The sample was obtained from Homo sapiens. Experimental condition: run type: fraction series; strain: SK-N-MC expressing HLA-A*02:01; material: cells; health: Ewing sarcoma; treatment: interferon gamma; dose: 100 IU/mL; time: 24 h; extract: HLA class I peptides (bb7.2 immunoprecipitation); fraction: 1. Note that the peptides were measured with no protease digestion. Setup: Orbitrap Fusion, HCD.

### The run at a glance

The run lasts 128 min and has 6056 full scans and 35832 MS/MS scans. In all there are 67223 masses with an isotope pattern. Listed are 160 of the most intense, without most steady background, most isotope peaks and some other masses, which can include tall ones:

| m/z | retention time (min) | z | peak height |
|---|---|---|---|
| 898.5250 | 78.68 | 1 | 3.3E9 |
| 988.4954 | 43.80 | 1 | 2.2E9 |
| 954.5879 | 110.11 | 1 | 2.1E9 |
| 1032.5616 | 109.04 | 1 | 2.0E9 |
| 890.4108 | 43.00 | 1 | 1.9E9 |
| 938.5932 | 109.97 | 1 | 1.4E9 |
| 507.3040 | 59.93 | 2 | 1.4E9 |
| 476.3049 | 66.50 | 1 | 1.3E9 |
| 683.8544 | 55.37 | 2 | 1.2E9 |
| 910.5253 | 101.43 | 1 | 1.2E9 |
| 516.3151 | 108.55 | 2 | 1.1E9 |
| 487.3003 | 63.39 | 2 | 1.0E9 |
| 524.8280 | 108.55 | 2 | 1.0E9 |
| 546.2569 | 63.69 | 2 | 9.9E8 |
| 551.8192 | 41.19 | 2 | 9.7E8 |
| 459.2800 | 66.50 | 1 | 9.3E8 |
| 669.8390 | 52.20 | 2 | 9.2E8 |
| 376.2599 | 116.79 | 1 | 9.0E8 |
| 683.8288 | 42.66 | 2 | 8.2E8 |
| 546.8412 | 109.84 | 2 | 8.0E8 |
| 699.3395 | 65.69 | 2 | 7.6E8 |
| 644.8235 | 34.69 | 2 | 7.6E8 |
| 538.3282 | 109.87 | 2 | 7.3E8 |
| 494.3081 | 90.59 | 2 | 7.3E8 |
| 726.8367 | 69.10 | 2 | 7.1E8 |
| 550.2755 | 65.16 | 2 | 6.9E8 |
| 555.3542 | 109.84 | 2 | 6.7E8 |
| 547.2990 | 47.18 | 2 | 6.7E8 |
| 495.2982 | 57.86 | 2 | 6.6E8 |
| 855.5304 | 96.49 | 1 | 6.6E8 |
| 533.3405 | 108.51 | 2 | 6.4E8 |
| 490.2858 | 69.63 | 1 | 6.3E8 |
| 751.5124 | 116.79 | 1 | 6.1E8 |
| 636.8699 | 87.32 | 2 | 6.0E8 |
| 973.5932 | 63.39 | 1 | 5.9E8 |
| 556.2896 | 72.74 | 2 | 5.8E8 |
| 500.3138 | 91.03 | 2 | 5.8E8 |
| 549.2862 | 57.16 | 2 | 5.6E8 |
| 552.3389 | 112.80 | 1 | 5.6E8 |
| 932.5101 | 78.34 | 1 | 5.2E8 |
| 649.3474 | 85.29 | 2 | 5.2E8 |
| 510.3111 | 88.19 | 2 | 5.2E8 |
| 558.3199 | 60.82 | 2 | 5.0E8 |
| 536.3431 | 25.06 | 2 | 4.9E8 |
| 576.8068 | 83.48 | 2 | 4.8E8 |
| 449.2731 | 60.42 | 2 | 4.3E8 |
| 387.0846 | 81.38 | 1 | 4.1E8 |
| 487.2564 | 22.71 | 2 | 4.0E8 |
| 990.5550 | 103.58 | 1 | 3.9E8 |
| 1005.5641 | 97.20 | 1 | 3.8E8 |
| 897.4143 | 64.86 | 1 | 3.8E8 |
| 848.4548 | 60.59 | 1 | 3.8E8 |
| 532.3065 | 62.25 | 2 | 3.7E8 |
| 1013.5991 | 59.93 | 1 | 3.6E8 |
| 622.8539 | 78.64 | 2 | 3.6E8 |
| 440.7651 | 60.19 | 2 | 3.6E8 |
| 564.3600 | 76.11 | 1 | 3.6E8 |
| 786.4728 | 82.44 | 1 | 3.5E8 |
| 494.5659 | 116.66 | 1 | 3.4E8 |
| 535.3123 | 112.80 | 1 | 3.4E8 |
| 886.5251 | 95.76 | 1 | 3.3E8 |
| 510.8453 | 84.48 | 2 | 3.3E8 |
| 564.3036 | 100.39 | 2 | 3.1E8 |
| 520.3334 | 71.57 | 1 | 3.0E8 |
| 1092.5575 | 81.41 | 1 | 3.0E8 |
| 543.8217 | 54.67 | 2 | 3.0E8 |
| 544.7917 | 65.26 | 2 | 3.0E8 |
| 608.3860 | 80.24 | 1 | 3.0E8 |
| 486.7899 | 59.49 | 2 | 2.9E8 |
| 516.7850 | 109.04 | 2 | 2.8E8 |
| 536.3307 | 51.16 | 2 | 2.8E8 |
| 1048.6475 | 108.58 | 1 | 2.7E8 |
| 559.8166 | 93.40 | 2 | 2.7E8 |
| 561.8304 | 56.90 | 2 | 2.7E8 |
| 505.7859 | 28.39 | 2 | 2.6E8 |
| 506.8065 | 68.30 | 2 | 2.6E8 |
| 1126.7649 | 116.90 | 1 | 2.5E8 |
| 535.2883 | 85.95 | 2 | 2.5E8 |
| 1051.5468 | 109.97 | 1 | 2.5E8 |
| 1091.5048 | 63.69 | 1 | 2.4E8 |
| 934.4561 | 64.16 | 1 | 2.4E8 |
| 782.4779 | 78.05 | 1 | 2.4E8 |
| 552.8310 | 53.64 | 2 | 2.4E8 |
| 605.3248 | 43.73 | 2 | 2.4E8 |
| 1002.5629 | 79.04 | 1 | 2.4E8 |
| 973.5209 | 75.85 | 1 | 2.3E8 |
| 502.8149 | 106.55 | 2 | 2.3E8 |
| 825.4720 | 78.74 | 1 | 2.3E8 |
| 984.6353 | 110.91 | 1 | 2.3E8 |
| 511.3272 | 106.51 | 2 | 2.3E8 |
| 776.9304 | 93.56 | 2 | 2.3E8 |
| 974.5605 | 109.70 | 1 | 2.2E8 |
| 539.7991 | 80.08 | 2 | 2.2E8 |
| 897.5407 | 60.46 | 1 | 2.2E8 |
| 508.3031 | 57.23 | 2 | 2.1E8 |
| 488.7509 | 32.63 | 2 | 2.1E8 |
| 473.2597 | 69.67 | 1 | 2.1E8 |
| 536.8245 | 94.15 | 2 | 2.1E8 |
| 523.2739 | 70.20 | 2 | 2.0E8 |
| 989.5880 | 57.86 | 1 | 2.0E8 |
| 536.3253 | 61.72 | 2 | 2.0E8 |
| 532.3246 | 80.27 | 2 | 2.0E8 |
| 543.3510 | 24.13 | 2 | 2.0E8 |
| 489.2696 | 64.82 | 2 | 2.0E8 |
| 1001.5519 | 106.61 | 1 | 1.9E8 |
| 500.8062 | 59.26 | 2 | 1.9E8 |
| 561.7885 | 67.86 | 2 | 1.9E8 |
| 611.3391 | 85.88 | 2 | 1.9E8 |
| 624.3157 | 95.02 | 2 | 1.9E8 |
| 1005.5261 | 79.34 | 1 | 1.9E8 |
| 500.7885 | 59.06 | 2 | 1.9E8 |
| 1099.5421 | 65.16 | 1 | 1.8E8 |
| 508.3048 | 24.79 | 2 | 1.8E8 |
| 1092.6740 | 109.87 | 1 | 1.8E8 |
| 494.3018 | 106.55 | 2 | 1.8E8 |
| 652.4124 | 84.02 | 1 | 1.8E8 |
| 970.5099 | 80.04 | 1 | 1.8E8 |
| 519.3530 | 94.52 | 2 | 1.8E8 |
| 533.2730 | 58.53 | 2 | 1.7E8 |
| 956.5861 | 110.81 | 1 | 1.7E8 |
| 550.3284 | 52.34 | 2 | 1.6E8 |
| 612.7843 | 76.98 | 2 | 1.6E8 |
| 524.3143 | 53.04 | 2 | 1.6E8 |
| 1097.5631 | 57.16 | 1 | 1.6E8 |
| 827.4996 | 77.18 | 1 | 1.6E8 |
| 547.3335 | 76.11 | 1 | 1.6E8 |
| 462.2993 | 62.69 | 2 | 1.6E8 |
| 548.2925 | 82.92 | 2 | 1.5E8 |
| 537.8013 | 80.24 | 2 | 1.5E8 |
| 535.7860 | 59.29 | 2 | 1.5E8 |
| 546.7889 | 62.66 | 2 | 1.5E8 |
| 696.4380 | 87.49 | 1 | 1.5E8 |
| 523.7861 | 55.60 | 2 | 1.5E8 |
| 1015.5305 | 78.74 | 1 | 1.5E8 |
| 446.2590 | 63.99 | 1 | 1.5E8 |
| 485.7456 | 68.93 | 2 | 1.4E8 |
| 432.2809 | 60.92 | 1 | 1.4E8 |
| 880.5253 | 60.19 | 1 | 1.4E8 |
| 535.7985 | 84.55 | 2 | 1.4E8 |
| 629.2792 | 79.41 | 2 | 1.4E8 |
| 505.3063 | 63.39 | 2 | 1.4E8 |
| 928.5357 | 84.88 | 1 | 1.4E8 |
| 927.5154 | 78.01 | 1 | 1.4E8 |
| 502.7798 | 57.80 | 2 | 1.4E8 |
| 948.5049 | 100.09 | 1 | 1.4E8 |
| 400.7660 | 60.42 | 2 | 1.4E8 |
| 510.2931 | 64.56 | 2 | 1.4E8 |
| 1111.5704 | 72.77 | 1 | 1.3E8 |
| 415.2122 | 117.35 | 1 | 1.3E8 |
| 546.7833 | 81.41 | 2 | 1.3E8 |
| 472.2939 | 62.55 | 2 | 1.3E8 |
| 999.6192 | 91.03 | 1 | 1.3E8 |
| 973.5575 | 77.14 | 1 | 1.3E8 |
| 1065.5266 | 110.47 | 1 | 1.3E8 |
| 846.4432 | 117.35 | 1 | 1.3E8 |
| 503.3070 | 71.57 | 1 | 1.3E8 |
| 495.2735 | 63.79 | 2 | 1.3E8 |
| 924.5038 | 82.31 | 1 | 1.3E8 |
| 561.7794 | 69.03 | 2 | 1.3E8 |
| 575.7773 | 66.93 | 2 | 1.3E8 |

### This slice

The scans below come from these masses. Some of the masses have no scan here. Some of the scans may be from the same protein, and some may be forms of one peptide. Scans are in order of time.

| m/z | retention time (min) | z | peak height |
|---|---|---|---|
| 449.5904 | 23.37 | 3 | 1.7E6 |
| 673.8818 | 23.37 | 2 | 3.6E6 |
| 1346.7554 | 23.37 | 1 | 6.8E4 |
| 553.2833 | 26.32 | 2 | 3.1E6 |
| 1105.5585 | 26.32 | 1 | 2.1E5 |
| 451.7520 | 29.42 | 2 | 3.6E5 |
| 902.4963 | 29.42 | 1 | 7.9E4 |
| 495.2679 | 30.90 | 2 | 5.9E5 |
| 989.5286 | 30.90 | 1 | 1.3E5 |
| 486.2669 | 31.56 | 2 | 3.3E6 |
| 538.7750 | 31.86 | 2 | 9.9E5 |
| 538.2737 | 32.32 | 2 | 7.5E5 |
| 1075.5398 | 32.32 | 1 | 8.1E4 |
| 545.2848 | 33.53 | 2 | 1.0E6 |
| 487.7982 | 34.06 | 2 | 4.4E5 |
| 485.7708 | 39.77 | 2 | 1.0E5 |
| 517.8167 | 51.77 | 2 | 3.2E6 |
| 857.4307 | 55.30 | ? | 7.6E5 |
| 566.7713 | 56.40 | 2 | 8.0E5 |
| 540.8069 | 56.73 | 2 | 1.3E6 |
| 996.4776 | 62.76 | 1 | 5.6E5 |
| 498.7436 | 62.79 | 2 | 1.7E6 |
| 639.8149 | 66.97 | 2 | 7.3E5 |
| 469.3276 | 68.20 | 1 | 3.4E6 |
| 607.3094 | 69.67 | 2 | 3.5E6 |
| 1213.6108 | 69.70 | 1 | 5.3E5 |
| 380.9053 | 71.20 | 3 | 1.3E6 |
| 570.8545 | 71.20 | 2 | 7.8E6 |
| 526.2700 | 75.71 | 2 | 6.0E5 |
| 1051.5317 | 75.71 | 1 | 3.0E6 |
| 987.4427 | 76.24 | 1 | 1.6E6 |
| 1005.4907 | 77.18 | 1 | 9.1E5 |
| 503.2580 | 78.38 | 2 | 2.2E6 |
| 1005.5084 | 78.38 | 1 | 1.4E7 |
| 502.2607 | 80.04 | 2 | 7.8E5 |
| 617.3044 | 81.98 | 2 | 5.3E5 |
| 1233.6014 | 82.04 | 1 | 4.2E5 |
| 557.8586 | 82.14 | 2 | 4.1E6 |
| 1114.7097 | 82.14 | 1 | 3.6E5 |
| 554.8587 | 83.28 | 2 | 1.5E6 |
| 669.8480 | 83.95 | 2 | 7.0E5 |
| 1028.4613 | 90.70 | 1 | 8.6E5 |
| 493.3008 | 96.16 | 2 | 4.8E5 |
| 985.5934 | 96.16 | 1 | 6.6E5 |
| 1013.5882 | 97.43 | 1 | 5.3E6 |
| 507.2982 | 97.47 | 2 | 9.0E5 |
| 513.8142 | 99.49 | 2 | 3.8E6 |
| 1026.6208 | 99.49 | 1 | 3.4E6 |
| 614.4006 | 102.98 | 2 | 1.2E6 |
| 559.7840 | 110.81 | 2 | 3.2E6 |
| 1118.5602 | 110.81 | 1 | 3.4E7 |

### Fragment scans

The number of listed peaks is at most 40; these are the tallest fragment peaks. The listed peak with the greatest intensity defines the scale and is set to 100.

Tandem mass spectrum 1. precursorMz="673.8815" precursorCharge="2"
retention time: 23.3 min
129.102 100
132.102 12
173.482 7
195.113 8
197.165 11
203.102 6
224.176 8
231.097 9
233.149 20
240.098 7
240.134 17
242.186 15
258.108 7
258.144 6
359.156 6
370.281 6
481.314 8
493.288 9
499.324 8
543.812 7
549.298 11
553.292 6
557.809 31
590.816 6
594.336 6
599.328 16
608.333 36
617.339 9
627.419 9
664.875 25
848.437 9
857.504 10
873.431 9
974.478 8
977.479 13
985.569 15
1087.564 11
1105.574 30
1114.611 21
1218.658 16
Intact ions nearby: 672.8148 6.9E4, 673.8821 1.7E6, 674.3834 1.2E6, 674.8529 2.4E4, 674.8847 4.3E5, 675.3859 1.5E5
Ranking:
1) KLKEKTEQETL [0.99]
Source protein: Sperm-associated antigen 5 (SPAG5, Q96R06)
Annotated peaks:
ion	m/z
y1+	132.102
y2+	233.149
y7+	848.437
y8+	977.479
y9+	1105.574
y9++	553.292
y10+	1218.658
b2+	242.186
b3+	370.281
b4+	499.324
b5+	627.419
b7+	857.504
b8+	985.569
b8++	493.288
b9+	1114.611
b9++	557.809
b10++	608.333
y9-H2O+	1087.564
b2-H2O+	224.176
b4-H2O+	481.314
b9-NH3++	549.298
b10-H2O++	599.328
precursor-H2O++	664.875
internal TE-CO	203.102
internal TE	231.097
internal EQ-H2O	240.098
internal KE-H2O	240.134
internal EQ	258.108
internal KE	258.144
internal TEQ	359.156

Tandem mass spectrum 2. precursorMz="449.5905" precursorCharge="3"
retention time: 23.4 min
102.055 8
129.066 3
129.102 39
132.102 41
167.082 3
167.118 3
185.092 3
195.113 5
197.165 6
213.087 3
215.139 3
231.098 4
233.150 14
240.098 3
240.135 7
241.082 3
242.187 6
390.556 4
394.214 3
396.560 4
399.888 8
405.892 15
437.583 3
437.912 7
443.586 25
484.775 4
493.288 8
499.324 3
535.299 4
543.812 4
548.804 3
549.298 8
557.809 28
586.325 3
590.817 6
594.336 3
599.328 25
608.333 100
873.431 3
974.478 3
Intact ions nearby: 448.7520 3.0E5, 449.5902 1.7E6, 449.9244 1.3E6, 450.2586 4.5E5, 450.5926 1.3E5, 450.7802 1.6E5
The same neutral mass as scan 1, at another charge and at about the same time. The peaks in common include that scan's b2+, b4+, b8++, b9++, b10++, y1+ and y2+.
Ranking:
1) KLKEKTEQETL [0.99]
Source protein: Sperm-associated antigen 5 (SPAG5, Q96R06)
Annotated peaks:
ion	m/z
y1+	132.102
y2+	233.150
b2+	242.187
b4+	499.324
b8++	493.288
b9++	557.809
b10++	608.333
y2-H2O+	215.139
b8-NH3++	484.775
b9-H2O++	548.804
b9-NH3++	549.298
b10-H2O++	599.328
precursor-H2O+++	443.586
internal TE-H2O	213.087
internal TE	231.098
Imm-E	102.055

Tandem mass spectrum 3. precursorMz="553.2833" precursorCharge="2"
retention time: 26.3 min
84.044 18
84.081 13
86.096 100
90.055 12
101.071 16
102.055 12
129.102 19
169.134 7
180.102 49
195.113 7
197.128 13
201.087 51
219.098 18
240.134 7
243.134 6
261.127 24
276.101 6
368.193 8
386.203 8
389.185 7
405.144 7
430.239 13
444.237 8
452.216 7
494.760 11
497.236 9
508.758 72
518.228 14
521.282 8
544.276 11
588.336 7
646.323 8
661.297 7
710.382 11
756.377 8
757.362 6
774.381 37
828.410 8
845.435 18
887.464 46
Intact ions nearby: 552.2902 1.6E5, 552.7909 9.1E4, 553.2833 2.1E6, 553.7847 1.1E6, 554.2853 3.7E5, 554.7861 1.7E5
Ranking:
1) IM[Oxidation]QEKQIEA [0.99]
Source protein: Centromere protein H (CENPH, Q9H3R5)
Annotated peaks:
ion	m/z
y1+	90.055
y2+	219.098
y5+	588.336
y7+	845.435
b2+	261.127
b3+	389.185
b4+	518.228
b5+	646.323
b6+	774.381
b7+	887.464
b7++	444.237
b8++	508.758
y2-H2O+	201.087
y7-NH3+	828.410
b2-CH4SO+	197.128
b6-CH4SO+	710.382
b6-H2O+	756.377
b6-NH3+	757.362
precursor-CH4SO++	521.282
precursor-H2O++	544.276
internal IE	243.134
internal M[Oxidation]Q	276.101
internal QEK-H2O	368.193
internal QEK	386.203
internal M[Oxidation]QE	405.144
Imm-E-H2O	84.044
Imm-K-NH3	84.081
Imm-L/I	86.096
Imm-Q	101.071
Imm-E	102.055

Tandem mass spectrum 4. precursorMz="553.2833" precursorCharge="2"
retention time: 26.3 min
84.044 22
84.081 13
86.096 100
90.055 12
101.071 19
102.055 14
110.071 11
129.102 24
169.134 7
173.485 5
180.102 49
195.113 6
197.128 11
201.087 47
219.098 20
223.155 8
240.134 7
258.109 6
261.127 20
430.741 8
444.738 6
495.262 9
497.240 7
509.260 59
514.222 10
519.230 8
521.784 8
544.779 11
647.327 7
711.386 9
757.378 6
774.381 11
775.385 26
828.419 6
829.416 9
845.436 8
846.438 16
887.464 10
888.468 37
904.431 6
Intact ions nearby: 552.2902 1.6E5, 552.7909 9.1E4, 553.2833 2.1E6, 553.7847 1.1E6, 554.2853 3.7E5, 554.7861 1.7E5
Same precursor as scan 3 and at about the same time. Recurring here: scan 3's b2+, b6+, b7+, y1+, y2+ and y7+.
Ranking:
1) IM[Oxidation]QEKQIEA [0.99]
Source protein: Centromere protein H (CENPH, Q9H3R5)
Annotated peaks:
ion	m/z
y1+	90.055
y2+	219.098
y7+	845.436
b2+	261.127
b6+	774.381
b7+	887.464
y2-H2O+	201.087
b2-CH4SO+	197.128
Imm-E-H2O	84.044
Imm-K-NH3	84.081
Imm-L/I	86.096
Imm-Q	101.071
Imm-E	102.055

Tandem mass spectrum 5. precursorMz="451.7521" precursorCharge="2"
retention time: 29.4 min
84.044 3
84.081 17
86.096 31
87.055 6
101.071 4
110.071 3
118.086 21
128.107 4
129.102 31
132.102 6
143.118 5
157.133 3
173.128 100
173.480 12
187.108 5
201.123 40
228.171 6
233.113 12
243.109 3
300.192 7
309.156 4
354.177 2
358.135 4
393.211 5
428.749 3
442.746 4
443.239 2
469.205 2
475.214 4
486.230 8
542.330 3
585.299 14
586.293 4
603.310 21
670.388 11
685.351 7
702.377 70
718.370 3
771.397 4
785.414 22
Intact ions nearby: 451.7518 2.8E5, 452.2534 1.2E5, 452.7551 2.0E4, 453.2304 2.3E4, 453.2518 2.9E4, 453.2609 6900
Ranking:
1) SLVKGGQDV [0.99]
Source protein: DNA primase small subunit (PRIM1, P49642)
Annotated peaks:
ion	m/z
y1+	118.086
y2+	233.113
y5+	475.214
y6+	603.310
y7+	702.377
b2+	201.123
b3+	300.192
b6+	542.330
b7+	670.388
b8+	785.414
b8++	393.211
y6-H2O+	585.299
y7-NH3+	685.351
a2+	173.128
precursor-H2O++	442.746
precursor-NH3++	443.239
internal VK	228.171
internal GGQ	243.109
internal GGQD	358.135
Imm-Q-NH3	84.044
Imm-K-NH3	84.081
Imm-L/I	86.096
Imm-Q	101.071

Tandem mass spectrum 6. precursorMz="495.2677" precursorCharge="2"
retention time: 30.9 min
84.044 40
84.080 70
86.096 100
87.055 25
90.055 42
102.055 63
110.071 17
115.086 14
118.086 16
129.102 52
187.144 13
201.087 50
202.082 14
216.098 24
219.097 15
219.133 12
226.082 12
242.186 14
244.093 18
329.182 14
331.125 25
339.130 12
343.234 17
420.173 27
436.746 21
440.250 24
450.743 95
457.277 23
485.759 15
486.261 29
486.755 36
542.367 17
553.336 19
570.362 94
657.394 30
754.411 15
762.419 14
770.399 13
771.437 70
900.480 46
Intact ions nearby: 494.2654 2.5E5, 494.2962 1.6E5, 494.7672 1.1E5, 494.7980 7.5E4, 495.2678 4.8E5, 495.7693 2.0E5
Ranking:
1) KLTNISNEA [0.99]
Source protein: Retroelement silencing factor 1 (RESF1, Q9HCM1)
Annotated peaks:
ion	m/z
y1+	90.055
y2+	219.097
y4+	420.173
b2+	242.186
b3+	343.234
b4+	457.277
b5+	570.362
b6+	657.394
b7+	771.437
b8+	900.480
b8++	450.743
y2-H2O+	201.087
b4-NH3+	440.250
b5-NH3+	553.336
b7-NH3+	754.411
a5+	542.367
precursor-H2O++	486.261
precursor-NH3++	486.755
internal SN	202.082
internal TN	216.098
internal NE-H2O	226.082
internal NE	244.093
internal LTN	329.182
internal SNE	331.125
Imm-E-H2O	84.044
Imm-K-NH3	84.080
Imm-L/I	86.096
Imm-N	87.055
Imm-E	102.055

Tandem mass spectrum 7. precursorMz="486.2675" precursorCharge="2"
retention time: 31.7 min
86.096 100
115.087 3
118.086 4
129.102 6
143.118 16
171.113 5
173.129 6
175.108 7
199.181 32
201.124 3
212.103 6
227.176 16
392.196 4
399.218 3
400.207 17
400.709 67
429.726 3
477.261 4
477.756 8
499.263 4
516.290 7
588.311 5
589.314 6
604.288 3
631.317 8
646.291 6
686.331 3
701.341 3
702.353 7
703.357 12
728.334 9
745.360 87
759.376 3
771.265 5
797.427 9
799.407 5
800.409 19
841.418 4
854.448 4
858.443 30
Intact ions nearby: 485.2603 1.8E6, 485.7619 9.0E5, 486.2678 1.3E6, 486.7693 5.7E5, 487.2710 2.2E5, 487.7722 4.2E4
Ranking:
1) ILNDRGQGV [0.99]
Source protein: Nck-associated protein 1-like (NCKAP1L, P55160)
Annotated peaks:
ion	m/z
y1+	118.086
y2+	175.108
y5+	516.290
y6+	631.317
y7+	745.360
y8+	858.443
y8++	429.726
b2+	227.176
b7+	797.427
b7++	399.218
b8+	854.448
y5-NH3+	499.263
y7-NH3+	728.334
y8-NH3+	841.418
a2+	199.181
precursor-H2O++	477.261
precursor-NH3++	477.756
Imm-L/I	86.096

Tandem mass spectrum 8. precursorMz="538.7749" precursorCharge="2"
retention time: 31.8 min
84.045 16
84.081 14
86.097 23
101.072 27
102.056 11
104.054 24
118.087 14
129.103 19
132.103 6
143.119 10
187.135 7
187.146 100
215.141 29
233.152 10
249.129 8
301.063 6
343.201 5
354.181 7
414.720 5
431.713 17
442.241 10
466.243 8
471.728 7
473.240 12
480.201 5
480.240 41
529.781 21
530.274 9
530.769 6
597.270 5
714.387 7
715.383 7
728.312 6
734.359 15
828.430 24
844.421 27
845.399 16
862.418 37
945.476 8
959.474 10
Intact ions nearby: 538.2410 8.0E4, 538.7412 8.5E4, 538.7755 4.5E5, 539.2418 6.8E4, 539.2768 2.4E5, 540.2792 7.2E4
Ranking:
1) TLQDKQNMV [0.99]
Source protein: Sorting nexin-9 (SNX9, Q9Y5X1)
Annotated peaks:
ion	m/z
y1+	118.087
y2+	249.129
y6+	734.359
y7+	862.418
y7++	431.713
b2+	215.141
b3+	343.201
b6+	714.387
b7+	828.430
b7++	414.720
b8+	959.474
b8++	480.240
y7-NH3+	845.399
b8-NH3++	471.728
a2+	187.146
Imm-Q-NH3	84.045
Imm-K-NH3	84.081
Imm-L/I	86.097
Imm-Q	101.072
Imm-M	104.054

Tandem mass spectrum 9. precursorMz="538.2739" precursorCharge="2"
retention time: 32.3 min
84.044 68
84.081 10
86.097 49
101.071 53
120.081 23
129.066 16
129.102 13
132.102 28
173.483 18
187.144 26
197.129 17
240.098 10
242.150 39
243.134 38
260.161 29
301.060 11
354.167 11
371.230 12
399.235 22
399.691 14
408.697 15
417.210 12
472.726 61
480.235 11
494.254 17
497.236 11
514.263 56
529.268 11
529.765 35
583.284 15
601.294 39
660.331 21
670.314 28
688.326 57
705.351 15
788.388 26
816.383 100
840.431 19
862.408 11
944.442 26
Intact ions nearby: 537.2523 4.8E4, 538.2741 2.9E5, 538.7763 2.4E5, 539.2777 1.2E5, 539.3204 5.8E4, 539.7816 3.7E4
Ranking:
1) RLEDSSQQL [0.95]
Source protein: FAD-dependent oxidoreductase domain-containing protein 2 (FOXRED2, Q8IWF2)
Annotated peaks:
ion	m/z
y1+	132.102
y2+	260.161
b3+	399.235
b4+	514.263
b5+	601.294
b6+	688.326
b7+	816.383
b7++	408.697
b8+	944.442
b8++	472.726
y2-H2O+	242.150
y2-NH3+	243.134
b4-NH3+	497.236
b5-H2O+	583.284
b6-H2O+	670.314
b7-H2O++	399.691
a6+	660.331
a7+	788.388
precursor-H2O++	529.268
precursor-NH3++	529.765
Imm-E-H2O	84.044
Imm-L/I	86.097
Imm-Q	101.071

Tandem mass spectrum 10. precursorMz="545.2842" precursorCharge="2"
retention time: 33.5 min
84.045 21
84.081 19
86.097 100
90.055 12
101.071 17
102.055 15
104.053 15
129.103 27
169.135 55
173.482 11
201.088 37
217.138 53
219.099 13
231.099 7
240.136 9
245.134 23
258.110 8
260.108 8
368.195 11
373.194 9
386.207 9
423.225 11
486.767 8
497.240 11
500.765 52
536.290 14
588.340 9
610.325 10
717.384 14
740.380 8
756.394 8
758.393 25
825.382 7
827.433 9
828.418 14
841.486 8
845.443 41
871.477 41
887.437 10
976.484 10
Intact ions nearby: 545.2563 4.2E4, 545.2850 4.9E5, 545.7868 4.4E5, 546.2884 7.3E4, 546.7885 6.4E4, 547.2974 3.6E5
Compared with scan 3, this peptide measures about 16.00 Da lighter. The peaks in common include that scan's y1+, y2+, y5+ and y7+. Moved by the same mass, divided by the ion's charge: scan 3's b2+ to 245.134, b3+ to 373.194, b6+ to 758.393, b7+ to 871.477, b8++ to 500.765.
Ranking:
1) IMQEKQIEA [0.99]
Source protein: Centromere protein H (CENPH, Q9H3R5)
Annotated peaks:
ion	m/z
y1+	90.055
y2+	219.099
y5+	588.340
y6+	717.384
y7+	845.443
y7++	423.225
y8+	976.484
b2+	245.134
b3+	373.194
b6+	758.393
b7+	871.477
b8++	500.765
y2-H2O+	201.088
y7-H2O+	827.433
y7-NH3+	828.418
b6-H2O+	740.380
a2+	217.138
internal QE	258.110
internal MQ	260.108
internal QEK-H2O	368.195
internal QEK	386.207
Imm-E-H2O	84.045
Imm-K-NH3	84.081
Imm-L/I	86.097
Imm-Q	101.071
Imm-E	102.055
Imm-M	104.053

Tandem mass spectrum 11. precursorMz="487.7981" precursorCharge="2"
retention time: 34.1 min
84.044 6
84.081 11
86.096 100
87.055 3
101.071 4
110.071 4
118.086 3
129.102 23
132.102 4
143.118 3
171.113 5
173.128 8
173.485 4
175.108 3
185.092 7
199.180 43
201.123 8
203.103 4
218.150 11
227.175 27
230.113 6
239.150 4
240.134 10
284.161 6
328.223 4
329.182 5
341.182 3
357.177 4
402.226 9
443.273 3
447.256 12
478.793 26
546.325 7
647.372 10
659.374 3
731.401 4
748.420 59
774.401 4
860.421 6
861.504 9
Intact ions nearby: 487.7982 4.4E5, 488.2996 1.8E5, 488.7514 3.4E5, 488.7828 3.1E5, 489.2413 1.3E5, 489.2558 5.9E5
Ranking:
1) ILTTVTQKA [0.99]
Source protein: Superkiller complex protein 3 (SKIC3, Q6PGP7)
Annotated peaks:
ion	m/z
y2+	218.150
y4+	447.256
y5+	546.325
y6+	647.372
y7+	748.420
y8+	861.504
b2+	227.175
b3+	328.223
b8++	443.273
y2-NH3+	201.123
y3-NH3+	329.182
a2+	199.180
precursor-H2O++	478.793
internal TT-CO	175.108
internal TT-H2O	185.092
internal TT	203.103
internal TQ	230.113
Imm-Q-NH3	84.044
Imm-K-NH3	84.081
Imm-L/I	86.096
Imm-Q	101.071

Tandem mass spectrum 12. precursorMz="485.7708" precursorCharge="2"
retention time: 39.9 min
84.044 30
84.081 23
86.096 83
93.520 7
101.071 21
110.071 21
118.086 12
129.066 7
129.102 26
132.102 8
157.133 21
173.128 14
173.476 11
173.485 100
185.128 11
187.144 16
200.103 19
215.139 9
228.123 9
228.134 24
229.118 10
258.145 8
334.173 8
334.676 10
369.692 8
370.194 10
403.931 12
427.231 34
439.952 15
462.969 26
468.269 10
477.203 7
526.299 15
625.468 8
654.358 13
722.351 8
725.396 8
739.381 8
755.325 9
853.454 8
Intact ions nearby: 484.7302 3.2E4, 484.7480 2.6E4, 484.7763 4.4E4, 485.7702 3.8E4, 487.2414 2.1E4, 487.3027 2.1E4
Ranking:
1) VQAQVQAQV [0.99]
Source protein: Transcription elongation regulator 1 (TCERG1, O14776)
Annotated peaks:
ion	m/z
y1+	118.086
b2+	228.134
b4+	427.231
b5+	526.299
b6+	654.358
b7+	725.396
b8+	853.454
y2-NH3+	229.118
Imm-Q-NH3	84.044
Imm-Q	101.071

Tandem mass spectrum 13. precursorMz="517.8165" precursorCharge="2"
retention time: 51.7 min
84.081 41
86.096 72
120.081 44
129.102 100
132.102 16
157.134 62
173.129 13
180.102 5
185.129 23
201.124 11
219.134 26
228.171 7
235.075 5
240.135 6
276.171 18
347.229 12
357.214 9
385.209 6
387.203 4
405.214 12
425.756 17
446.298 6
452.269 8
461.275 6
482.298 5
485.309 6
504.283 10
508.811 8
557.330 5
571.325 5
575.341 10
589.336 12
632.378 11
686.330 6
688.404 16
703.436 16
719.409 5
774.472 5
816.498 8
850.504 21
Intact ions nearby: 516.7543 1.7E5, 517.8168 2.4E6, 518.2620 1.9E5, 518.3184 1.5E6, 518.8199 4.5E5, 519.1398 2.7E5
Ranking:
1) ALFKEVKSL [0.99]
Source protein: Centrosomal protein of 104 kDa (CEP104, O60308)
Annotated peaks:
ion	m/z
y1+	132.102
y2+	219.134
y3+	347.229
y4+	446.298
y5+	575.341
y6+	703.436
y7+	850.504
y7++	425.756
y8++	482.298
b2+	185.129
b5+	589.336
b6+	688.404
b7+	816.498
b8++	452.269
y2-H2O+	201.124
y5-H2O+	557.330
b5-H2O+	571.325
a2+	157.134
precursor-H2O++	508.811
internal VK	228.171
internal FK	276.171
internal KEV	357.214
internal FKE-H2O	387.203
internal FKE	405.214
internal KEVK	485.309
internal FKEV	504.283
Imm-K-NH3	84.081
Imm-L/I	86.096
Imm-F	120.081

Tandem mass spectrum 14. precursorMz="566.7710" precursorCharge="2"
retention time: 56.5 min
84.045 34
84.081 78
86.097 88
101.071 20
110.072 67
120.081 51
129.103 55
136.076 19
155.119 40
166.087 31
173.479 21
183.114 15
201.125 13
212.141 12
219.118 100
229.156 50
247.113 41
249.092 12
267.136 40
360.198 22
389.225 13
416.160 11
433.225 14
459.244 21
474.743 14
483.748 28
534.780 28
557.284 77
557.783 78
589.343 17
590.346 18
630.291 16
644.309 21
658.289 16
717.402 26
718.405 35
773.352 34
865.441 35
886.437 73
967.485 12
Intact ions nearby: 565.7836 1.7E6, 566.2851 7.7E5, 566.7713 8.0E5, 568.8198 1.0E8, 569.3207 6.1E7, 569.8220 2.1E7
Ranking:
1) M[Oxidation]VLEYDHPL [0.99]
Source protein: Nck-associated protein 1-like (NCKAP1L, P55160)
Annotated peaks:
ion	m/z
y2+	229.156
y5+	644.309
y6+	773.352
y7+	886.437
b2+	247.113
b3+	360.198
b2-CH4SO+	183.114
a2+	219.118
internal YDH	416.160
Imm-E-H2O	84.045
Imm-L/I	86.097
Imm-H	110.072
Imm-Y	136.076

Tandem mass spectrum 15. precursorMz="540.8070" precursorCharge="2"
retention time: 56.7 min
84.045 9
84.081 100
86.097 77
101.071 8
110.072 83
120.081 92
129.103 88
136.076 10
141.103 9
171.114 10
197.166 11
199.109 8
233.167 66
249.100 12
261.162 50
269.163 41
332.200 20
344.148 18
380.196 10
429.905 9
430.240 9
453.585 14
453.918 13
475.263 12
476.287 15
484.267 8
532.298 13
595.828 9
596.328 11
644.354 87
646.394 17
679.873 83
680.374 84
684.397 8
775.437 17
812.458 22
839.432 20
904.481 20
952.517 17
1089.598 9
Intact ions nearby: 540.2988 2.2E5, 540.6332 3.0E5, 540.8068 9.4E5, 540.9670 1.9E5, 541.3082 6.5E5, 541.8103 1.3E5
Ranking:
1) KLDDIVQHI [0.99]
Source protein: Sperm-associated antigen 5 (SPAG5, Q96R06)
Annotated peaks:
ion	m/z
y2+	269.163
y7+	839.432
y8+	952.517
b6+	684.397
b7+	812.458
b8++	475.263
y3-NH3+	380.196
precursor-NH3++	532.298
internal LDD	344.148
Imm-Q-NH3	84.045
Imm-K-NH3	84.081
Imm-L/I	86.097
Imm-Q	101.071
Imm-H	110.072

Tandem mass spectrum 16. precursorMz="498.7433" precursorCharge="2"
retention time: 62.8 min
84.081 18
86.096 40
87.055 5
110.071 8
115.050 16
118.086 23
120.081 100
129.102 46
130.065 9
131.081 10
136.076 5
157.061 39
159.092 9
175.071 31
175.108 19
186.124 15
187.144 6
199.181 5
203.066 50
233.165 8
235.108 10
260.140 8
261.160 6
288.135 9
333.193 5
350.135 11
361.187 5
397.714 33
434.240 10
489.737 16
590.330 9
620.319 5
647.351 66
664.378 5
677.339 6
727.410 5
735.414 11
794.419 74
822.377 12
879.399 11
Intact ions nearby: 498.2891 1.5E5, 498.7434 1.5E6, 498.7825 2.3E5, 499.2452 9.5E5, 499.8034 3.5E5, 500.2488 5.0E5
Ranking:
1) SDFGKTWGV [0.99]
Source protein: Laminin subunit beta-1 (LAMB1, P07942)
Annotated peaks:
ion	m/z
y1+	118.086
y2+	175.108
y3+	361.187
y5+	590.330
y6+	647.351
y7+	794.419
y7++	397.714
b2+	203.066
b3+	350.135
b7+	822.377
b8+	879.399
a2+	175.071
precursor-H2O++	489.737
internal GK	186.124
internal TW-CO	260.140
internal TW	288.135
internal FGK	333.193
internal FGKT	434.240
Imm-K-NH3	84.081
Imm-F	120.081
Imm-W	159.092

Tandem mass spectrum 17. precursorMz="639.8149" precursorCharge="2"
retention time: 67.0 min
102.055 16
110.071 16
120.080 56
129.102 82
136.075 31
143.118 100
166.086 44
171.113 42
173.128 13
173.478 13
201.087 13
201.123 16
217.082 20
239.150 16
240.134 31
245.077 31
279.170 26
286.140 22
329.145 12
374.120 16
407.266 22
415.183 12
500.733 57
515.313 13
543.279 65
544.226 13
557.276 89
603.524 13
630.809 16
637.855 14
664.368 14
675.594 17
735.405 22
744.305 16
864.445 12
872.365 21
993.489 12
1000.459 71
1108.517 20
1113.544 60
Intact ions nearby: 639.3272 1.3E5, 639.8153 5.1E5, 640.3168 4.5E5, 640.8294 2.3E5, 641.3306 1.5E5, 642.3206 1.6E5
Ranking:
1) GLDEEAEQKLF [0.99]
Source protein: DNA replication licensing factor MCM4 (MCM4, P33991)
Annotated peaks:
ion	m/z
y1+	166.086
y2+	279.170
y3+	407.266
y5+	664.368
y6+	735.405
y7+	864.445
y8+	993.489
y9+	1108.517
b2+	171.113
b3+	286.140
b4+	415.183
b5+	544.226
b7+	744.305
b8+	872.365
b9+	1000.459
b9++	500.733
b10+	1113.544
b10++	557.276
a2+	143.118
precursor-H2O++	630.809
internal EA	201.087
internal DE-CO	217.082
internal DE	245.077
internal AEQ	329.145
internal DEE	374.120
Imm-E	102.055
Imm-F	120.080

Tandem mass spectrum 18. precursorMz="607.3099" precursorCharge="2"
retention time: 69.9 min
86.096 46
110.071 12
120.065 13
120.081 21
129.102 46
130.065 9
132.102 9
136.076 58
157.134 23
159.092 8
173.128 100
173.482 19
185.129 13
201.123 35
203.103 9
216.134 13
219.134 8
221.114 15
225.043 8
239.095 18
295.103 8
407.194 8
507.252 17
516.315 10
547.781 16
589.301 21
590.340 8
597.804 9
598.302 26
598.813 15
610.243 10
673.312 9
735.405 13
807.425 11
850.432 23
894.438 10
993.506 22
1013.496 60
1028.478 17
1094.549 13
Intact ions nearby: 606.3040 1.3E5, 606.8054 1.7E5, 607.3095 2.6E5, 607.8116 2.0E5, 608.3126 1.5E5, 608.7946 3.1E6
Ranking:
1) SLYDSKIWTT [0.99]
Source protein: Protection of telomeres protein 1 (POT1, Q9NUX5)
Annotated peaks:
ion	m/z
y1+	120.065
y2+	221.114
y3+	407.194
y6+	735.405
y7+	850.432
y8+	1013.496
y8++	507.252
b2+	201.123
b7+	807.425
b8+	993.506
b9+	1094.549
b9++	547.781
y2-H2O+	203.103
a2+	173.128
precursor-H2O++	598.302
internal SK	216.134
Imm-L/I	86.096
Imm-Y	136.076
Imm-W	159.092

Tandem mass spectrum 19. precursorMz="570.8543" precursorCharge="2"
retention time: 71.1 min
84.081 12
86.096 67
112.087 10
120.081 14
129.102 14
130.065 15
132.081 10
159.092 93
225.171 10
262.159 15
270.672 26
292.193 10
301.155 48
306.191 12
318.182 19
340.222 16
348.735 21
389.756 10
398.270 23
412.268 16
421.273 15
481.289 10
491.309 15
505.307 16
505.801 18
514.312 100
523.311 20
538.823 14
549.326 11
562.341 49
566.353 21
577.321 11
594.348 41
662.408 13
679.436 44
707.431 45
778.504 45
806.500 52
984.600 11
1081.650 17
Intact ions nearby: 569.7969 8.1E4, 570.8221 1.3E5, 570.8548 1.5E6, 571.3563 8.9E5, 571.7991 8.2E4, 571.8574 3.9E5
Ranking:
1) RLNRAIVWL [0.99]
Source protein: Nck-associated protein 1-like (NCKAP1L, P55160)
Annotated peaks:
ion	m/z
y2+	318.182
y8+	984.600
b4++	270.672
b5++	306.191
b7++	412.268
b8++	505.307
b4-NH3+	523.311
b4-NH3++	262.159
b5-NH3+	594.348
b6-NH3+	707.431
b7-NH3+	806.500
precursor-NH3++	562.341
Imm-L/I	86.096
Imm-R-NH3	112.087
Imm-W	159.092

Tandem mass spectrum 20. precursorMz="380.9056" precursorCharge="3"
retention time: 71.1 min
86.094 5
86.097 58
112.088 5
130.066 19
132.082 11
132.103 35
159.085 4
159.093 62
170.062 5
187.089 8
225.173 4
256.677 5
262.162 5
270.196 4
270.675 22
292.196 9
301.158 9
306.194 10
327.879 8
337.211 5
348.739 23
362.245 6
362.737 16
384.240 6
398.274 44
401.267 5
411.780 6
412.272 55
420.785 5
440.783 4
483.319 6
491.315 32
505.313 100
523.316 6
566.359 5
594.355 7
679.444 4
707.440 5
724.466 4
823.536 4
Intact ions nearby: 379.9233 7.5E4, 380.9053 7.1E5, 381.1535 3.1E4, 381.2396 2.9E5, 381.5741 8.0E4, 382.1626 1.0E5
The same neutral mass as scan 19, in a different charge state and at about the same time. Shared peaks include that scan's b4++, b5++, b7++ and b8++.
Ranking:
1) RLNRAIVWL [0.99]
Source protein: Nck-associated protein 1-like (NCKAP1L, P55160)
Annotated peaks:
ion	m/z
y1+	132.103
b2+	270.196
b3+	384.240
b4++	270.675
b5++	306.194
b6+	724.466
b6++	362.737
b7+	823.536
b7++	412.272
b8++	505.313
b4-NH3+	523.316
b4-NH3++	262.162
b5-NH3+	594.355
b6-NH3+	707.440
Imm-L/I	86.097
Imm-R-NH3	112.088
Imm-W	159.093

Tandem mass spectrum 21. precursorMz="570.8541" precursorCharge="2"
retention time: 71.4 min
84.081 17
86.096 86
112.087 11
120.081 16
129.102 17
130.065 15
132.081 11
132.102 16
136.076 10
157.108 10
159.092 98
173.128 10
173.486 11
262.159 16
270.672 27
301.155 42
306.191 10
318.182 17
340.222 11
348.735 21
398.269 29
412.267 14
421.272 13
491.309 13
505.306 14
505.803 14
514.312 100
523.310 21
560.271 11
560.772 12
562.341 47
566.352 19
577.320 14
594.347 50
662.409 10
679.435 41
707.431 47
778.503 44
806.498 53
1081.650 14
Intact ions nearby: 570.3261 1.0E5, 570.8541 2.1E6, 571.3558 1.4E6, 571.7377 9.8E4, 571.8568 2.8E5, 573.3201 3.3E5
Same precursor as scan 19 and at about the same time. Recurring here: scan 19's b4++, b5++, b7++, b8++ and y2+.
Ranking:
1) RLNRAIVWL [0.99]
Source protein: Nck-associated protein 1-like (NCKAP1L, P55160)
Annotated peaks:
ion	m/z
y1+	132.102
y2+	318.182
b4++	270.672
b5++	306.191
b7++	412.267
b8++	505.306
b4-NH3+	523.310
b4-NH3++	262.159
b5-NH3+	594.347
b6-NH3+	707.431
b7-NH3+	806.498
precursor-NH3++	562.341
Imm-L/I	86.096
Imm-R-NH3	112.087
Imm-W	159.092
b8++ 13C	505.803

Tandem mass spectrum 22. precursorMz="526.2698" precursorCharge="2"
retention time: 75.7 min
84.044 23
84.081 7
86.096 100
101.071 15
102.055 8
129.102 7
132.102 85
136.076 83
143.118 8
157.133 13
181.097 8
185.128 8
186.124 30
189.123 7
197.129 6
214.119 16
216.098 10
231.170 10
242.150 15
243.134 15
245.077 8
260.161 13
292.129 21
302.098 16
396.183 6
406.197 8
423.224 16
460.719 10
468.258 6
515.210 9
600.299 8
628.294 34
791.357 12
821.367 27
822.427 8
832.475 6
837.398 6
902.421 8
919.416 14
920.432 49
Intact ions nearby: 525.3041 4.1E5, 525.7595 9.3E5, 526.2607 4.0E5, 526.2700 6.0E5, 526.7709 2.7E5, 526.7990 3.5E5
Ranking:
1) ALSQYEEVL [0.90]
Source protein: Ras-GEF domain-containing family member 1B (RASGEF1B, Q0VAM2)
Annotated peaks:
ion	m/z
y1+	132.102
y2+	231.170
b2+	185.128
b7+	821.367
b8+	920.432
b8-H2O+	902.421
a2+	157.133
internal SQ	216.098
internal QY	292.129
Imm-E-H2O	84.044
Imm-L/I	86.096
Imm-Q	101.071
Imm-E	102.055
Imm-Y	136.076
Likely interfering peptide: NVDEGIYQL (2+, m/z 525.76): b2+ 214.119, y2+ 260.161, y3+ 423.224, b5+ 515.210, b6+ 628.294, b7+ 791.357, y7+ 837.398, b8+ 919.416

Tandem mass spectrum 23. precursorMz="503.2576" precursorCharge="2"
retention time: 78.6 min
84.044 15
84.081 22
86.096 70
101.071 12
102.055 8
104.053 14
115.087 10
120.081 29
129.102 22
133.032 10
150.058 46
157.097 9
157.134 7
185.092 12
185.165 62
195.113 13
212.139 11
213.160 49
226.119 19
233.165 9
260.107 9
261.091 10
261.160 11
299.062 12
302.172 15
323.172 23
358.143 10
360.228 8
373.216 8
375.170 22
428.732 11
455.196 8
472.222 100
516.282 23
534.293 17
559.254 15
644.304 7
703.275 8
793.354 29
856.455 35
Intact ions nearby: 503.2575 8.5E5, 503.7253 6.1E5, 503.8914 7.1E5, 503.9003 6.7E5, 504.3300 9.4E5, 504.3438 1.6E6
Ranking:
1) VLFSSPPQM [0.99]
Source protein: DNA replication licensing factor MCM4 (MCM4, P33991)
Annotated peaks:
ion	m/z
y1+	150.058
y3+	375.170
y4+	472.222
y5+	559.254
y7+	793.354
b2+	213.160
b3+	360.228
b5+	534.293
b8+	856.455
y2-H2O+	260.107
y2-NH3+	261.091
y3-NH3+	358.143
y4-NH3+	455.196
b5-H2O+	516.282
a2+	185.165
internal SP-CO	157.097
internal SP	185.092
internal PP	195.113
internal PQ	226.119
internal LF-CO	233.165
internal LF	261.160
internal PPQ	323.172
Imm-Q-NH3	84.044
Imm-L/I	86.096
Imm-Q	101.071
Imm-M	104.053
Imm-F	120.081

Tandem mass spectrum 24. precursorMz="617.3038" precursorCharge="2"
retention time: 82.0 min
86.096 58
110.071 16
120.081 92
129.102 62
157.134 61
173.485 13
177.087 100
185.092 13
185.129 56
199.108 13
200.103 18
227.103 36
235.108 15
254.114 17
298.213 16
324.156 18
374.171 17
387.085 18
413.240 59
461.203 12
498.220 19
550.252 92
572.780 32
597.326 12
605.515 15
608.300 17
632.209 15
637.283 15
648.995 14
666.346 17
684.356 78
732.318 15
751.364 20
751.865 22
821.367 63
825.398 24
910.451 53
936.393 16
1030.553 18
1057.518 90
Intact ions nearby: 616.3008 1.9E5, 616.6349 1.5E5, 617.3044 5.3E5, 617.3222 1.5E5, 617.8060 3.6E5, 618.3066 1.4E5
Ranking:
1) ALLDPSSPEFSA [0.99]
Source protein: Ephrin type-A receptor 4 (EPHA4, P54764)
Annotated peaks:
ion	m/z
y2+	177.087
y3+	324.156
y5+	550.252
y6+	637.283
y8+	821.367
y9+	936.393
b2+	185.129
b3+	298.213
b4+	413.240
b6+	597.326
b7+	684.356
b9+	910.451
b10+	1057.518
b7-H2O+	666.346
a2+	157.134
precursor-H2O++	608.300
internal PS	185.092
internal PE-CO	199.108
internal PE	227.103
internal FS	235.108
internal PEF	374.171
internal SPEF	461.203
internal PSSPE	498.220
Imm-L/I	86.096
Imm-F	120.081

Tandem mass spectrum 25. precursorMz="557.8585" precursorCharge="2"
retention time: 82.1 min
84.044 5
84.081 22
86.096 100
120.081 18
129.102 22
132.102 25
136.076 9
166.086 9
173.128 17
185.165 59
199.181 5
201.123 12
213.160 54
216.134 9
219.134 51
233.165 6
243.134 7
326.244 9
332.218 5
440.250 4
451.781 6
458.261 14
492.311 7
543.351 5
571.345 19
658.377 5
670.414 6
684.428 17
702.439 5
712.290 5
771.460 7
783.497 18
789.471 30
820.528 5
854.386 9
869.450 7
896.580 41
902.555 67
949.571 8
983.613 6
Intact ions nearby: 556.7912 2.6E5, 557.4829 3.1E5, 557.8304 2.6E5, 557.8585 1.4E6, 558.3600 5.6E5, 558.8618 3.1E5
Ranking:
1) VLISKELISL [0.99]
Source protein: Sperm-associated antigen 5 (SPAG5, Q96R06)
Annotated peaks:
ion	m/z
y1+	132.102
y2+	219.134
y3+	332.218
y6+	702.439
y7+	789.471
y8+	902.555
y8++	451.781
b2+	213.160
b3+	326.244
b6+	670.414
b7+	783.497
b8+	896.580
b9+	983.613
b9++	492.311
y2-H2O+	201.123
y6-H2O+	684.428
y7-H2O+	771.460
a2+	185.165
internal SK	216.134
internal EL	243.134
internal ISKE	458.261
Imm-E-H2O	84.044
Imm-K-NH3	84.081
Imm-L/I	86.096

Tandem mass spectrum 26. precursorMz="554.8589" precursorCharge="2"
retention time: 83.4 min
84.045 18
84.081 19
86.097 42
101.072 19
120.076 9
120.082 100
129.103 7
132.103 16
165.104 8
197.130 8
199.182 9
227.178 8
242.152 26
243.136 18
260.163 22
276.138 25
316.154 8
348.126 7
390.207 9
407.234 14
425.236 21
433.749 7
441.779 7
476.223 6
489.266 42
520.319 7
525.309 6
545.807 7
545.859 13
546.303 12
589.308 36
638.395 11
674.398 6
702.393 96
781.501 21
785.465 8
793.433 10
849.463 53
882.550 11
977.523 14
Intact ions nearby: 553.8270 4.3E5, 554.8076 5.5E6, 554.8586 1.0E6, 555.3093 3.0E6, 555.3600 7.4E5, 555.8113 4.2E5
Ranking:
1) LLTPVRLPSI [0.90]
Source protein: Interferon regulatory factor 1 (IRF1, P10914)
Annotated peaks:
ion	m/z
y1+	132.103
y7+	781.501
y8+	882.550
y8++	441.779
b2+	227.178
a2+	199.182
precursor-H2O++	545.859
Imm-L/I	86.097
Likely interfering peptide: KM[Oxidation]EALLFQL (2+, m/z 554.81): y2+ 260.163, y3+ 407.234, b4+ 476.223, y4+ 520.319, b5+ 589.308, b6+ 702.393, b7+ 849.463, b8+ 977.523

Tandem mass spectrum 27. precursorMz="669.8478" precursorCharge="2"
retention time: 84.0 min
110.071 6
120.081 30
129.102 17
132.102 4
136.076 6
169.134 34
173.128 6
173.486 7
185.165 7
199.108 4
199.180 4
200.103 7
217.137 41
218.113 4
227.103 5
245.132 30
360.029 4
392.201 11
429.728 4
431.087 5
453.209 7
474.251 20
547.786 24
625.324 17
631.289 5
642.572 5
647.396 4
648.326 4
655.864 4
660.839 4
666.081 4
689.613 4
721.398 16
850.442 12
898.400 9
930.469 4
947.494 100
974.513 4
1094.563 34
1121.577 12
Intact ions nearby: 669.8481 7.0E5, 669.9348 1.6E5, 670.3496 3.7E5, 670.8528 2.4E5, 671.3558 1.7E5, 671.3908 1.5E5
Ranking:
1) LMFPESRIFQA [0.99]
Source protein: Exocyst complex component 8 (EXOC8, Q8IYI6)
Annotated peaks:
ion	m/z
y2+	218.113
y6+	721.398
y7+	850.442
y8+	947.494
y8++	474.251
y9+	1094.563
y9++	547.786
b2+	245.132
b3+	392.201
b8+	974.513
b9+	1121.577
b10++	625.324
y2-H2O+	200.103
y8-NH3+	930.469
a2+	217.137
precursor-H2O++	660.839
internal PE-CO	199.108
internal PE	227.103
Imm-F	120.081

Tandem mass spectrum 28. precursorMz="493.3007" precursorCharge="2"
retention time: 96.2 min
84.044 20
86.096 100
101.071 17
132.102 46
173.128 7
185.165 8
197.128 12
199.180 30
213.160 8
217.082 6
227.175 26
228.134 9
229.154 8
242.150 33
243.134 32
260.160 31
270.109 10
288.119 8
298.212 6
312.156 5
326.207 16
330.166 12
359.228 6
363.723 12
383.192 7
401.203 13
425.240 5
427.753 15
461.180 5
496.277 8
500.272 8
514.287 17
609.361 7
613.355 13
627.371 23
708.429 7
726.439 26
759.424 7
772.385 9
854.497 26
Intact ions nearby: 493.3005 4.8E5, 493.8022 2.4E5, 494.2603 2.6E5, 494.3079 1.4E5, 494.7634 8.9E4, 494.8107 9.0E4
Ranking:
1) LLASELVQL [0.95]
Source protein: Calmodulin-regulated spectrin-associated protein 1 (CAMSAP1, Q5T5Y3)
Annotated peaks:
ion	m/z
y1+	132.102
y2+	260.160
y3+	359.228
y7+	759.424
b2+	227.175
b3+	298.212
b5+	514.287
b6+	627.371
b7+	726.439
b8+	854.497
y2-H2O+	242.150
y2-NH3+	243.134
b5-H2O+	496.277
b6-H2O+	609.361
b7-H2O+	708.429
a2+	199.180
internal LV-CO	185.165
internal LV	213.160
internal SE	217.082
internal VQ	228.134
internal ASE-H2O	270.109
internal ASE	288.119
internal SEL-H2O	312.156
internal SEL	330.166
internal LASE	401.203
Imm-E-H2O	84.044
Imm-L/I	86.096
Imm-Q	101.071

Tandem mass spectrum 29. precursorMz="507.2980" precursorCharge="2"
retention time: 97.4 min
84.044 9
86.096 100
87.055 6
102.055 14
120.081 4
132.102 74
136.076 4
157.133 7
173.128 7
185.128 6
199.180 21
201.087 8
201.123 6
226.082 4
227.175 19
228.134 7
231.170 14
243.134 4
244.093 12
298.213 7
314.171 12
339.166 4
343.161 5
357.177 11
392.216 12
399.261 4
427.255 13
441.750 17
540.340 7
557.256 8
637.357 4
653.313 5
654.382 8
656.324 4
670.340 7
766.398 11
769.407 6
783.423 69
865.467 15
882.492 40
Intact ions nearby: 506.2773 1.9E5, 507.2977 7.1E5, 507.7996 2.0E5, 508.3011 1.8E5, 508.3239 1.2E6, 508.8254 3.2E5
Ranking:
1) LLAELNEVL [0.98]
Source protein: Coiled-coil and C2 domain-containing protein 1A (CC2D1A, Q6P1N0)
Annotated peaks:
ion	m/z
y1+	132.102
y2+	231.170
b2+	227.175
b3+	298.213
b4+	427.255
b5+	540.340
b6+	654.382
b7+	783.423
b8+	882.492
y7-H2O+	769.407
b6-NH3+	637.357
b7-NH3+	766.398
b8-NH3+	865.467
a2+	199.180
a4+	399.261
internal LA-CO	157.133
internal LA	185.128
internal AE	201.087
internal NE-H2O	226.082
internal LN	228.134
internal EL	243.134
internal NE	244.093
internal LAE	314.171
internal ELN-H2O	339.166
internal NEV	343.161
internal ELN	357.177
Imm-E-H2O	84.044
Imm-L/I	86.096
Imm-N	87.055
Imm-E	102.055

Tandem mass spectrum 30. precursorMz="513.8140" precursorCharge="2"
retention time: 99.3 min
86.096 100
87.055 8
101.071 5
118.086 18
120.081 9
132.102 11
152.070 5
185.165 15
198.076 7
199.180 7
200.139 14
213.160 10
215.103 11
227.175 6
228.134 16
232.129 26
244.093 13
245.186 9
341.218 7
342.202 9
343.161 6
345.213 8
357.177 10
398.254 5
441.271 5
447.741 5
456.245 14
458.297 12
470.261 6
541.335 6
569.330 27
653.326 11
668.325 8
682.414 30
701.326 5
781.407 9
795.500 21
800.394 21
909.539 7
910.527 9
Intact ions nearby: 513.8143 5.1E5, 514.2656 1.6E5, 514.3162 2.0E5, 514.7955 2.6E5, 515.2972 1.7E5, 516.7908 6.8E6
Ranking:
1) LVQDILLNV [0.99]
Source protein: AFG2-interacting ribosome maturation factor (AIRIM, Q9NX04)
Annotated peaks:
ion	m/z
y1+	118.086
y2+	232.129
y3+	345.213
y4+	458.297
b2+	213.160
b3+	341.218
b4+	456.245
b5+	569.330
b6+	682.414
b7+	795.500
b8+	909.539
y2-NH3+	215.103
y4-NH3+	441.271
a2+	185.165
a5+	541.335
internal IL-CO	199.180
internal VQ-CO	200.139
internal IL	227.175
internal VQ	228.134
internal QD	244.093
internal DIL	342.202
internal VQD	343.161
internal QDI	357.177
internal QDIL	470.261
Imm-L/I	86.096
Imm-N	87.055
Imm-Q	101.071

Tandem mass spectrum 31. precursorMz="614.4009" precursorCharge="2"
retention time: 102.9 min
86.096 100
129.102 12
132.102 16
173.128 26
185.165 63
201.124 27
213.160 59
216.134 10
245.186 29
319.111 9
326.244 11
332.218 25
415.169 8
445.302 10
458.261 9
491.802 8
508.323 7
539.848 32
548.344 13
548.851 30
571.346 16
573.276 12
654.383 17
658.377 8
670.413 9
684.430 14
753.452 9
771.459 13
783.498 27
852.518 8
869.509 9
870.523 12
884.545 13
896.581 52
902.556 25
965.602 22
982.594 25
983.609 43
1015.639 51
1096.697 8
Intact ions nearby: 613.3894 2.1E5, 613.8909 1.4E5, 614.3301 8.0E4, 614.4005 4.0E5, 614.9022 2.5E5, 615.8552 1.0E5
Relative to scan 25, this peptide measures about 113.08 Da heavier. Shared peaks include scan 25's b2+, b3+, b6+, b7+, b8+, b9+ and y1+. Shifted by that mass, divided by the ion's charge: that scan's b9++ to 548.851 (b10++ here), y2+ to 332.218 (y3+ here), y3+ to 445.302 (y4+ here), y7+ to 902.556 (y8+ here), y8+ to 1015.639 (y9+ here).
Ranking:
1) VLISKELISLL [0.99]
Source protein: Sperm-associated antigen 5 (SPAG5, Q96R06)
Annotated peaks:
ion	m/z
y1+	132.102
y2+	245.186
y3+	332.218
y4+	445.302
y8+	902.556
y9+	1015.639
y9++	508.323
b2+	213.160
b3+	326.244
b6+	670.413
b7+	783.498
b8+	896.581
b9+	983.609
b10+	1096.697
b10++	548.851
y8-H2O+	884.545
b9-H2O+	965.602
b10-H2O++	539.848
a2+	185.165
internal IS-CO	173.128
internal IS	201.124
internal SK	216.134
internal ISKE	458.261
Imm-L/I	86.096

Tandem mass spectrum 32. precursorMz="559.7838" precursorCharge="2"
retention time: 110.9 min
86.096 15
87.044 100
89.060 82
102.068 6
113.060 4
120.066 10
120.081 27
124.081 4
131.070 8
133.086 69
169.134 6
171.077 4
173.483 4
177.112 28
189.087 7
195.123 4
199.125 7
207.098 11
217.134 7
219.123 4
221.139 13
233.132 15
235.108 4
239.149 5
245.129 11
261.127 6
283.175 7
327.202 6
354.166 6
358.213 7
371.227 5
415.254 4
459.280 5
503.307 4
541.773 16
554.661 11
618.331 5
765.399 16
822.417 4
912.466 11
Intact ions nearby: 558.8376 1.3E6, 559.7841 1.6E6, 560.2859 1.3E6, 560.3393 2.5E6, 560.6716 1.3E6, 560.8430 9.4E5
Ranking:
1) M[Oxidation]LPFLFFST [0.99]
Source protein: Lymphocyte antigen 96 (LY96, Q9Y6Y9)
Annotated peaks:
ion	m/z
y1+	120.066
y2+	207.098
y3+	354.166
b2+	261.127
b5+	618.331
b6+	765.399
b7+	912.466
y2-H2O+	189.087
a2+	233.132
internal LPF	358.213
Imm-L/I	86.096
Imm-F	120.081

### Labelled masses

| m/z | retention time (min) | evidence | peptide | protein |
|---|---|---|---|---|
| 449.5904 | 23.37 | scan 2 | KLKEKTEQETL | SPAG5 |
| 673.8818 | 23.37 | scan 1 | KLKEKTEQETL | SPAG5 |
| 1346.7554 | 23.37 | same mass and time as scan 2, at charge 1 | KLKEKTEQETL | SPAG5 |
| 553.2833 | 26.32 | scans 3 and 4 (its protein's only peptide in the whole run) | IM[Oxidation]QEKQIEA | CENPH (rests on one peptide) |
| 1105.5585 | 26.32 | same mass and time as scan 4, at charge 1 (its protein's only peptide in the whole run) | IM[Oxidation]QEKQIEA | CENPH (rests on one peptide) |
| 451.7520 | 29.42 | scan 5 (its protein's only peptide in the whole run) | SLVKGGQDV | PRIM1 (rests on one peptide) |
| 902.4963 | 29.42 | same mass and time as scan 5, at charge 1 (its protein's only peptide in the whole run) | SLVKGGQDV | PRIM1 (rests on one peptide) |
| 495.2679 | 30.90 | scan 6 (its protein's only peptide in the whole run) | KLTNISNEA | RESF1 (rests on one peptide) |
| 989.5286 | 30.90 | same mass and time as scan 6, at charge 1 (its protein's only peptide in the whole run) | KLTNISNEA | RESF1 (rests on one peptide) |
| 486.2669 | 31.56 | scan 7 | ILNDRGQGV | NCKAP1L |
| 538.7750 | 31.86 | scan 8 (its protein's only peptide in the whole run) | TLQDKQNMV | SNX9 (rests on one peptide) |
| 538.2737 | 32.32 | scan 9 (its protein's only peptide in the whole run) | RLEDSSQQL | FOXRED2 (rests on one peptide) |
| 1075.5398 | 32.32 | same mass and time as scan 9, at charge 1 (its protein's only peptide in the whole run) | RLEDSSQQL | FOXRED2 (rests on one peptide) |
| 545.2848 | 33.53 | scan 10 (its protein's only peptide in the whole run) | IMQEKQIEA | CENPH (rests on one peptide) |
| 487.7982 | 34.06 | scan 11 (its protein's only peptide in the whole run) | ILTTVTQKA | SKIC3 (rests on one peptide) |
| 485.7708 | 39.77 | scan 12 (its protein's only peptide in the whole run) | VQAQVQAQV | TCERG1 (rests on one peptide) |
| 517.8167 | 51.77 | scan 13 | ALFKEVKSL | CEP104 |
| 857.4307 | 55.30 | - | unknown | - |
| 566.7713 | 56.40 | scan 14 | M[Oxidation]VLEYDHPL | NCKAP1L |
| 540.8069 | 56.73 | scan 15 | KLDDIVQHI | SPAG5 |
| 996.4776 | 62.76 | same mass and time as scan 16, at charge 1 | SDFGKTWGV | LAMB1 |
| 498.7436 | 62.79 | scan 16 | SDFGKTWGV | LAMB1 |
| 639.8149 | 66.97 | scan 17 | GLDEEAEQKLF | MCM4 |
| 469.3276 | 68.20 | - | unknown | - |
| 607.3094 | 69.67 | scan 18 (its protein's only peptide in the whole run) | SLYDSKIWTT | POT1 (rests on one peptide) |
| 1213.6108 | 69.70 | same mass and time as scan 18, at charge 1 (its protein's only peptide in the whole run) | SLYDSKIWTT | POT1 (rests on one peptide) |
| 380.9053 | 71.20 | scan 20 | RLNRAIVWL | NCKAP1L |
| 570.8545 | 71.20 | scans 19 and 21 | RLNRAIVWL | NCKAP1L |
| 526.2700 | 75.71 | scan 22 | ALSQYEEVL | RASGEF1B |
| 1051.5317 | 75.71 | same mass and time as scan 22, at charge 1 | ALSQYEEVL | RASGEF1B |
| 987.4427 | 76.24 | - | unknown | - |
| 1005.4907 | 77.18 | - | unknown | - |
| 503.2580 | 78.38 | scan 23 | VLFSSPPQM | MCM4 |
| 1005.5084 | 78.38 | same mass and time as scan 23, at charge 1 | VLFSSPPQM | MCM4 |
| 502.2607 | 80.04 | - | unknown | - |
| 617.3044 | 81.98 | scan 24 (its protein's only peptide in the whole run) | ALLDPSSPEFSA | EPHA4 (rests on one peptide) |
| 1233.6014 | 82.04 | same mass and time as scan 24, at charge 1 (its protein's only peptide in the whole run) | ALLDPSSPEFSA | EPHA4 (rests on one peptide) |
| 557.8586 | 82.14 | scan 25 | VLISKELISL | SPAG5 |
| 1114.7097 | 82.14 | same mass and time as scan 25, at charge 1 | VLISKELISL | SPAG5 |
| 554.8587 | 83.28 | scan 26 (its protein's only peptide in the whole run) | LLTPVRLPSI | IRF1 (rests on one peptide) |
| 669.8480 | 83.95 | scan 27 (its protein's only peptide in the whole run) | LMFPESRIFQA | EXOC8 (rests on one peptide) |
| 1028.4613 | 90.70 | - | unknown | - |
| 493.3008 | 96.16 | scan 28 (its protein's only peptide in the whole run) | LLASELVQL | CAMSAP1 (rests on one peptide) |
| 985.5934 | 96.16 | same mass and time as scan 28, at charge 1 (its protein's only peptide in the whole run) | LLASELVQL | CAMSAP1 (rests on one peptide) |
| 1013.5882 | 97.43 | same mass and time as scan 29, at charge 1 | LLAELNEVL | CC2D1A |
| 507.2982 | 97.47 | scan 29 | LLAELNEVL | CC2D1A |
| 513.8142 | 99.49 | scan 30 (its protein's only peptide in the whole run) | LVQDILLNV | AIRIM (rests on one peptide) |
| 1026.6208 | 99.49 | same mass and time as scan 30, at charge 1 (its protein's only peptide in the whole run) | LVQDILLNV | AIRIM (rests on one peptide) |
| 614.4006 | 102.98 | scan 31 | VLISKELISLL | SPAG5 |
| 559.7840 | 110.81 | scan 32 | M[Oxidation]LPFLFFST | LY96 |
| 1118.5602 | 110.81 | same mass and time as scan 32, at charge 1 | M[Oxidation]LPFLFFST | LY96 |

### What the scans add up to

- Scans 1, 2, 15, 25 and 31: 4 peptides of Sperm-associated antigen 5 (SPAG5, Q96R06). These scans cover residues 508-518, 891-901 and 1160-1168 of its 1193 residues.
- Scans 7, 14, 19, 20 and 21: 3 peptides of Nck-associated protein 1-like (NCKAP1L, P55160). These scans cover residues 17-25, 179-187 and 716-724 of its 1127 residues.
- Scans 17 and 23: 2 peptides of DNA replication licensing factor MCM4 (MCM4, P33991). These scans cover residues 67-75 and 431-441 of its 863 residues.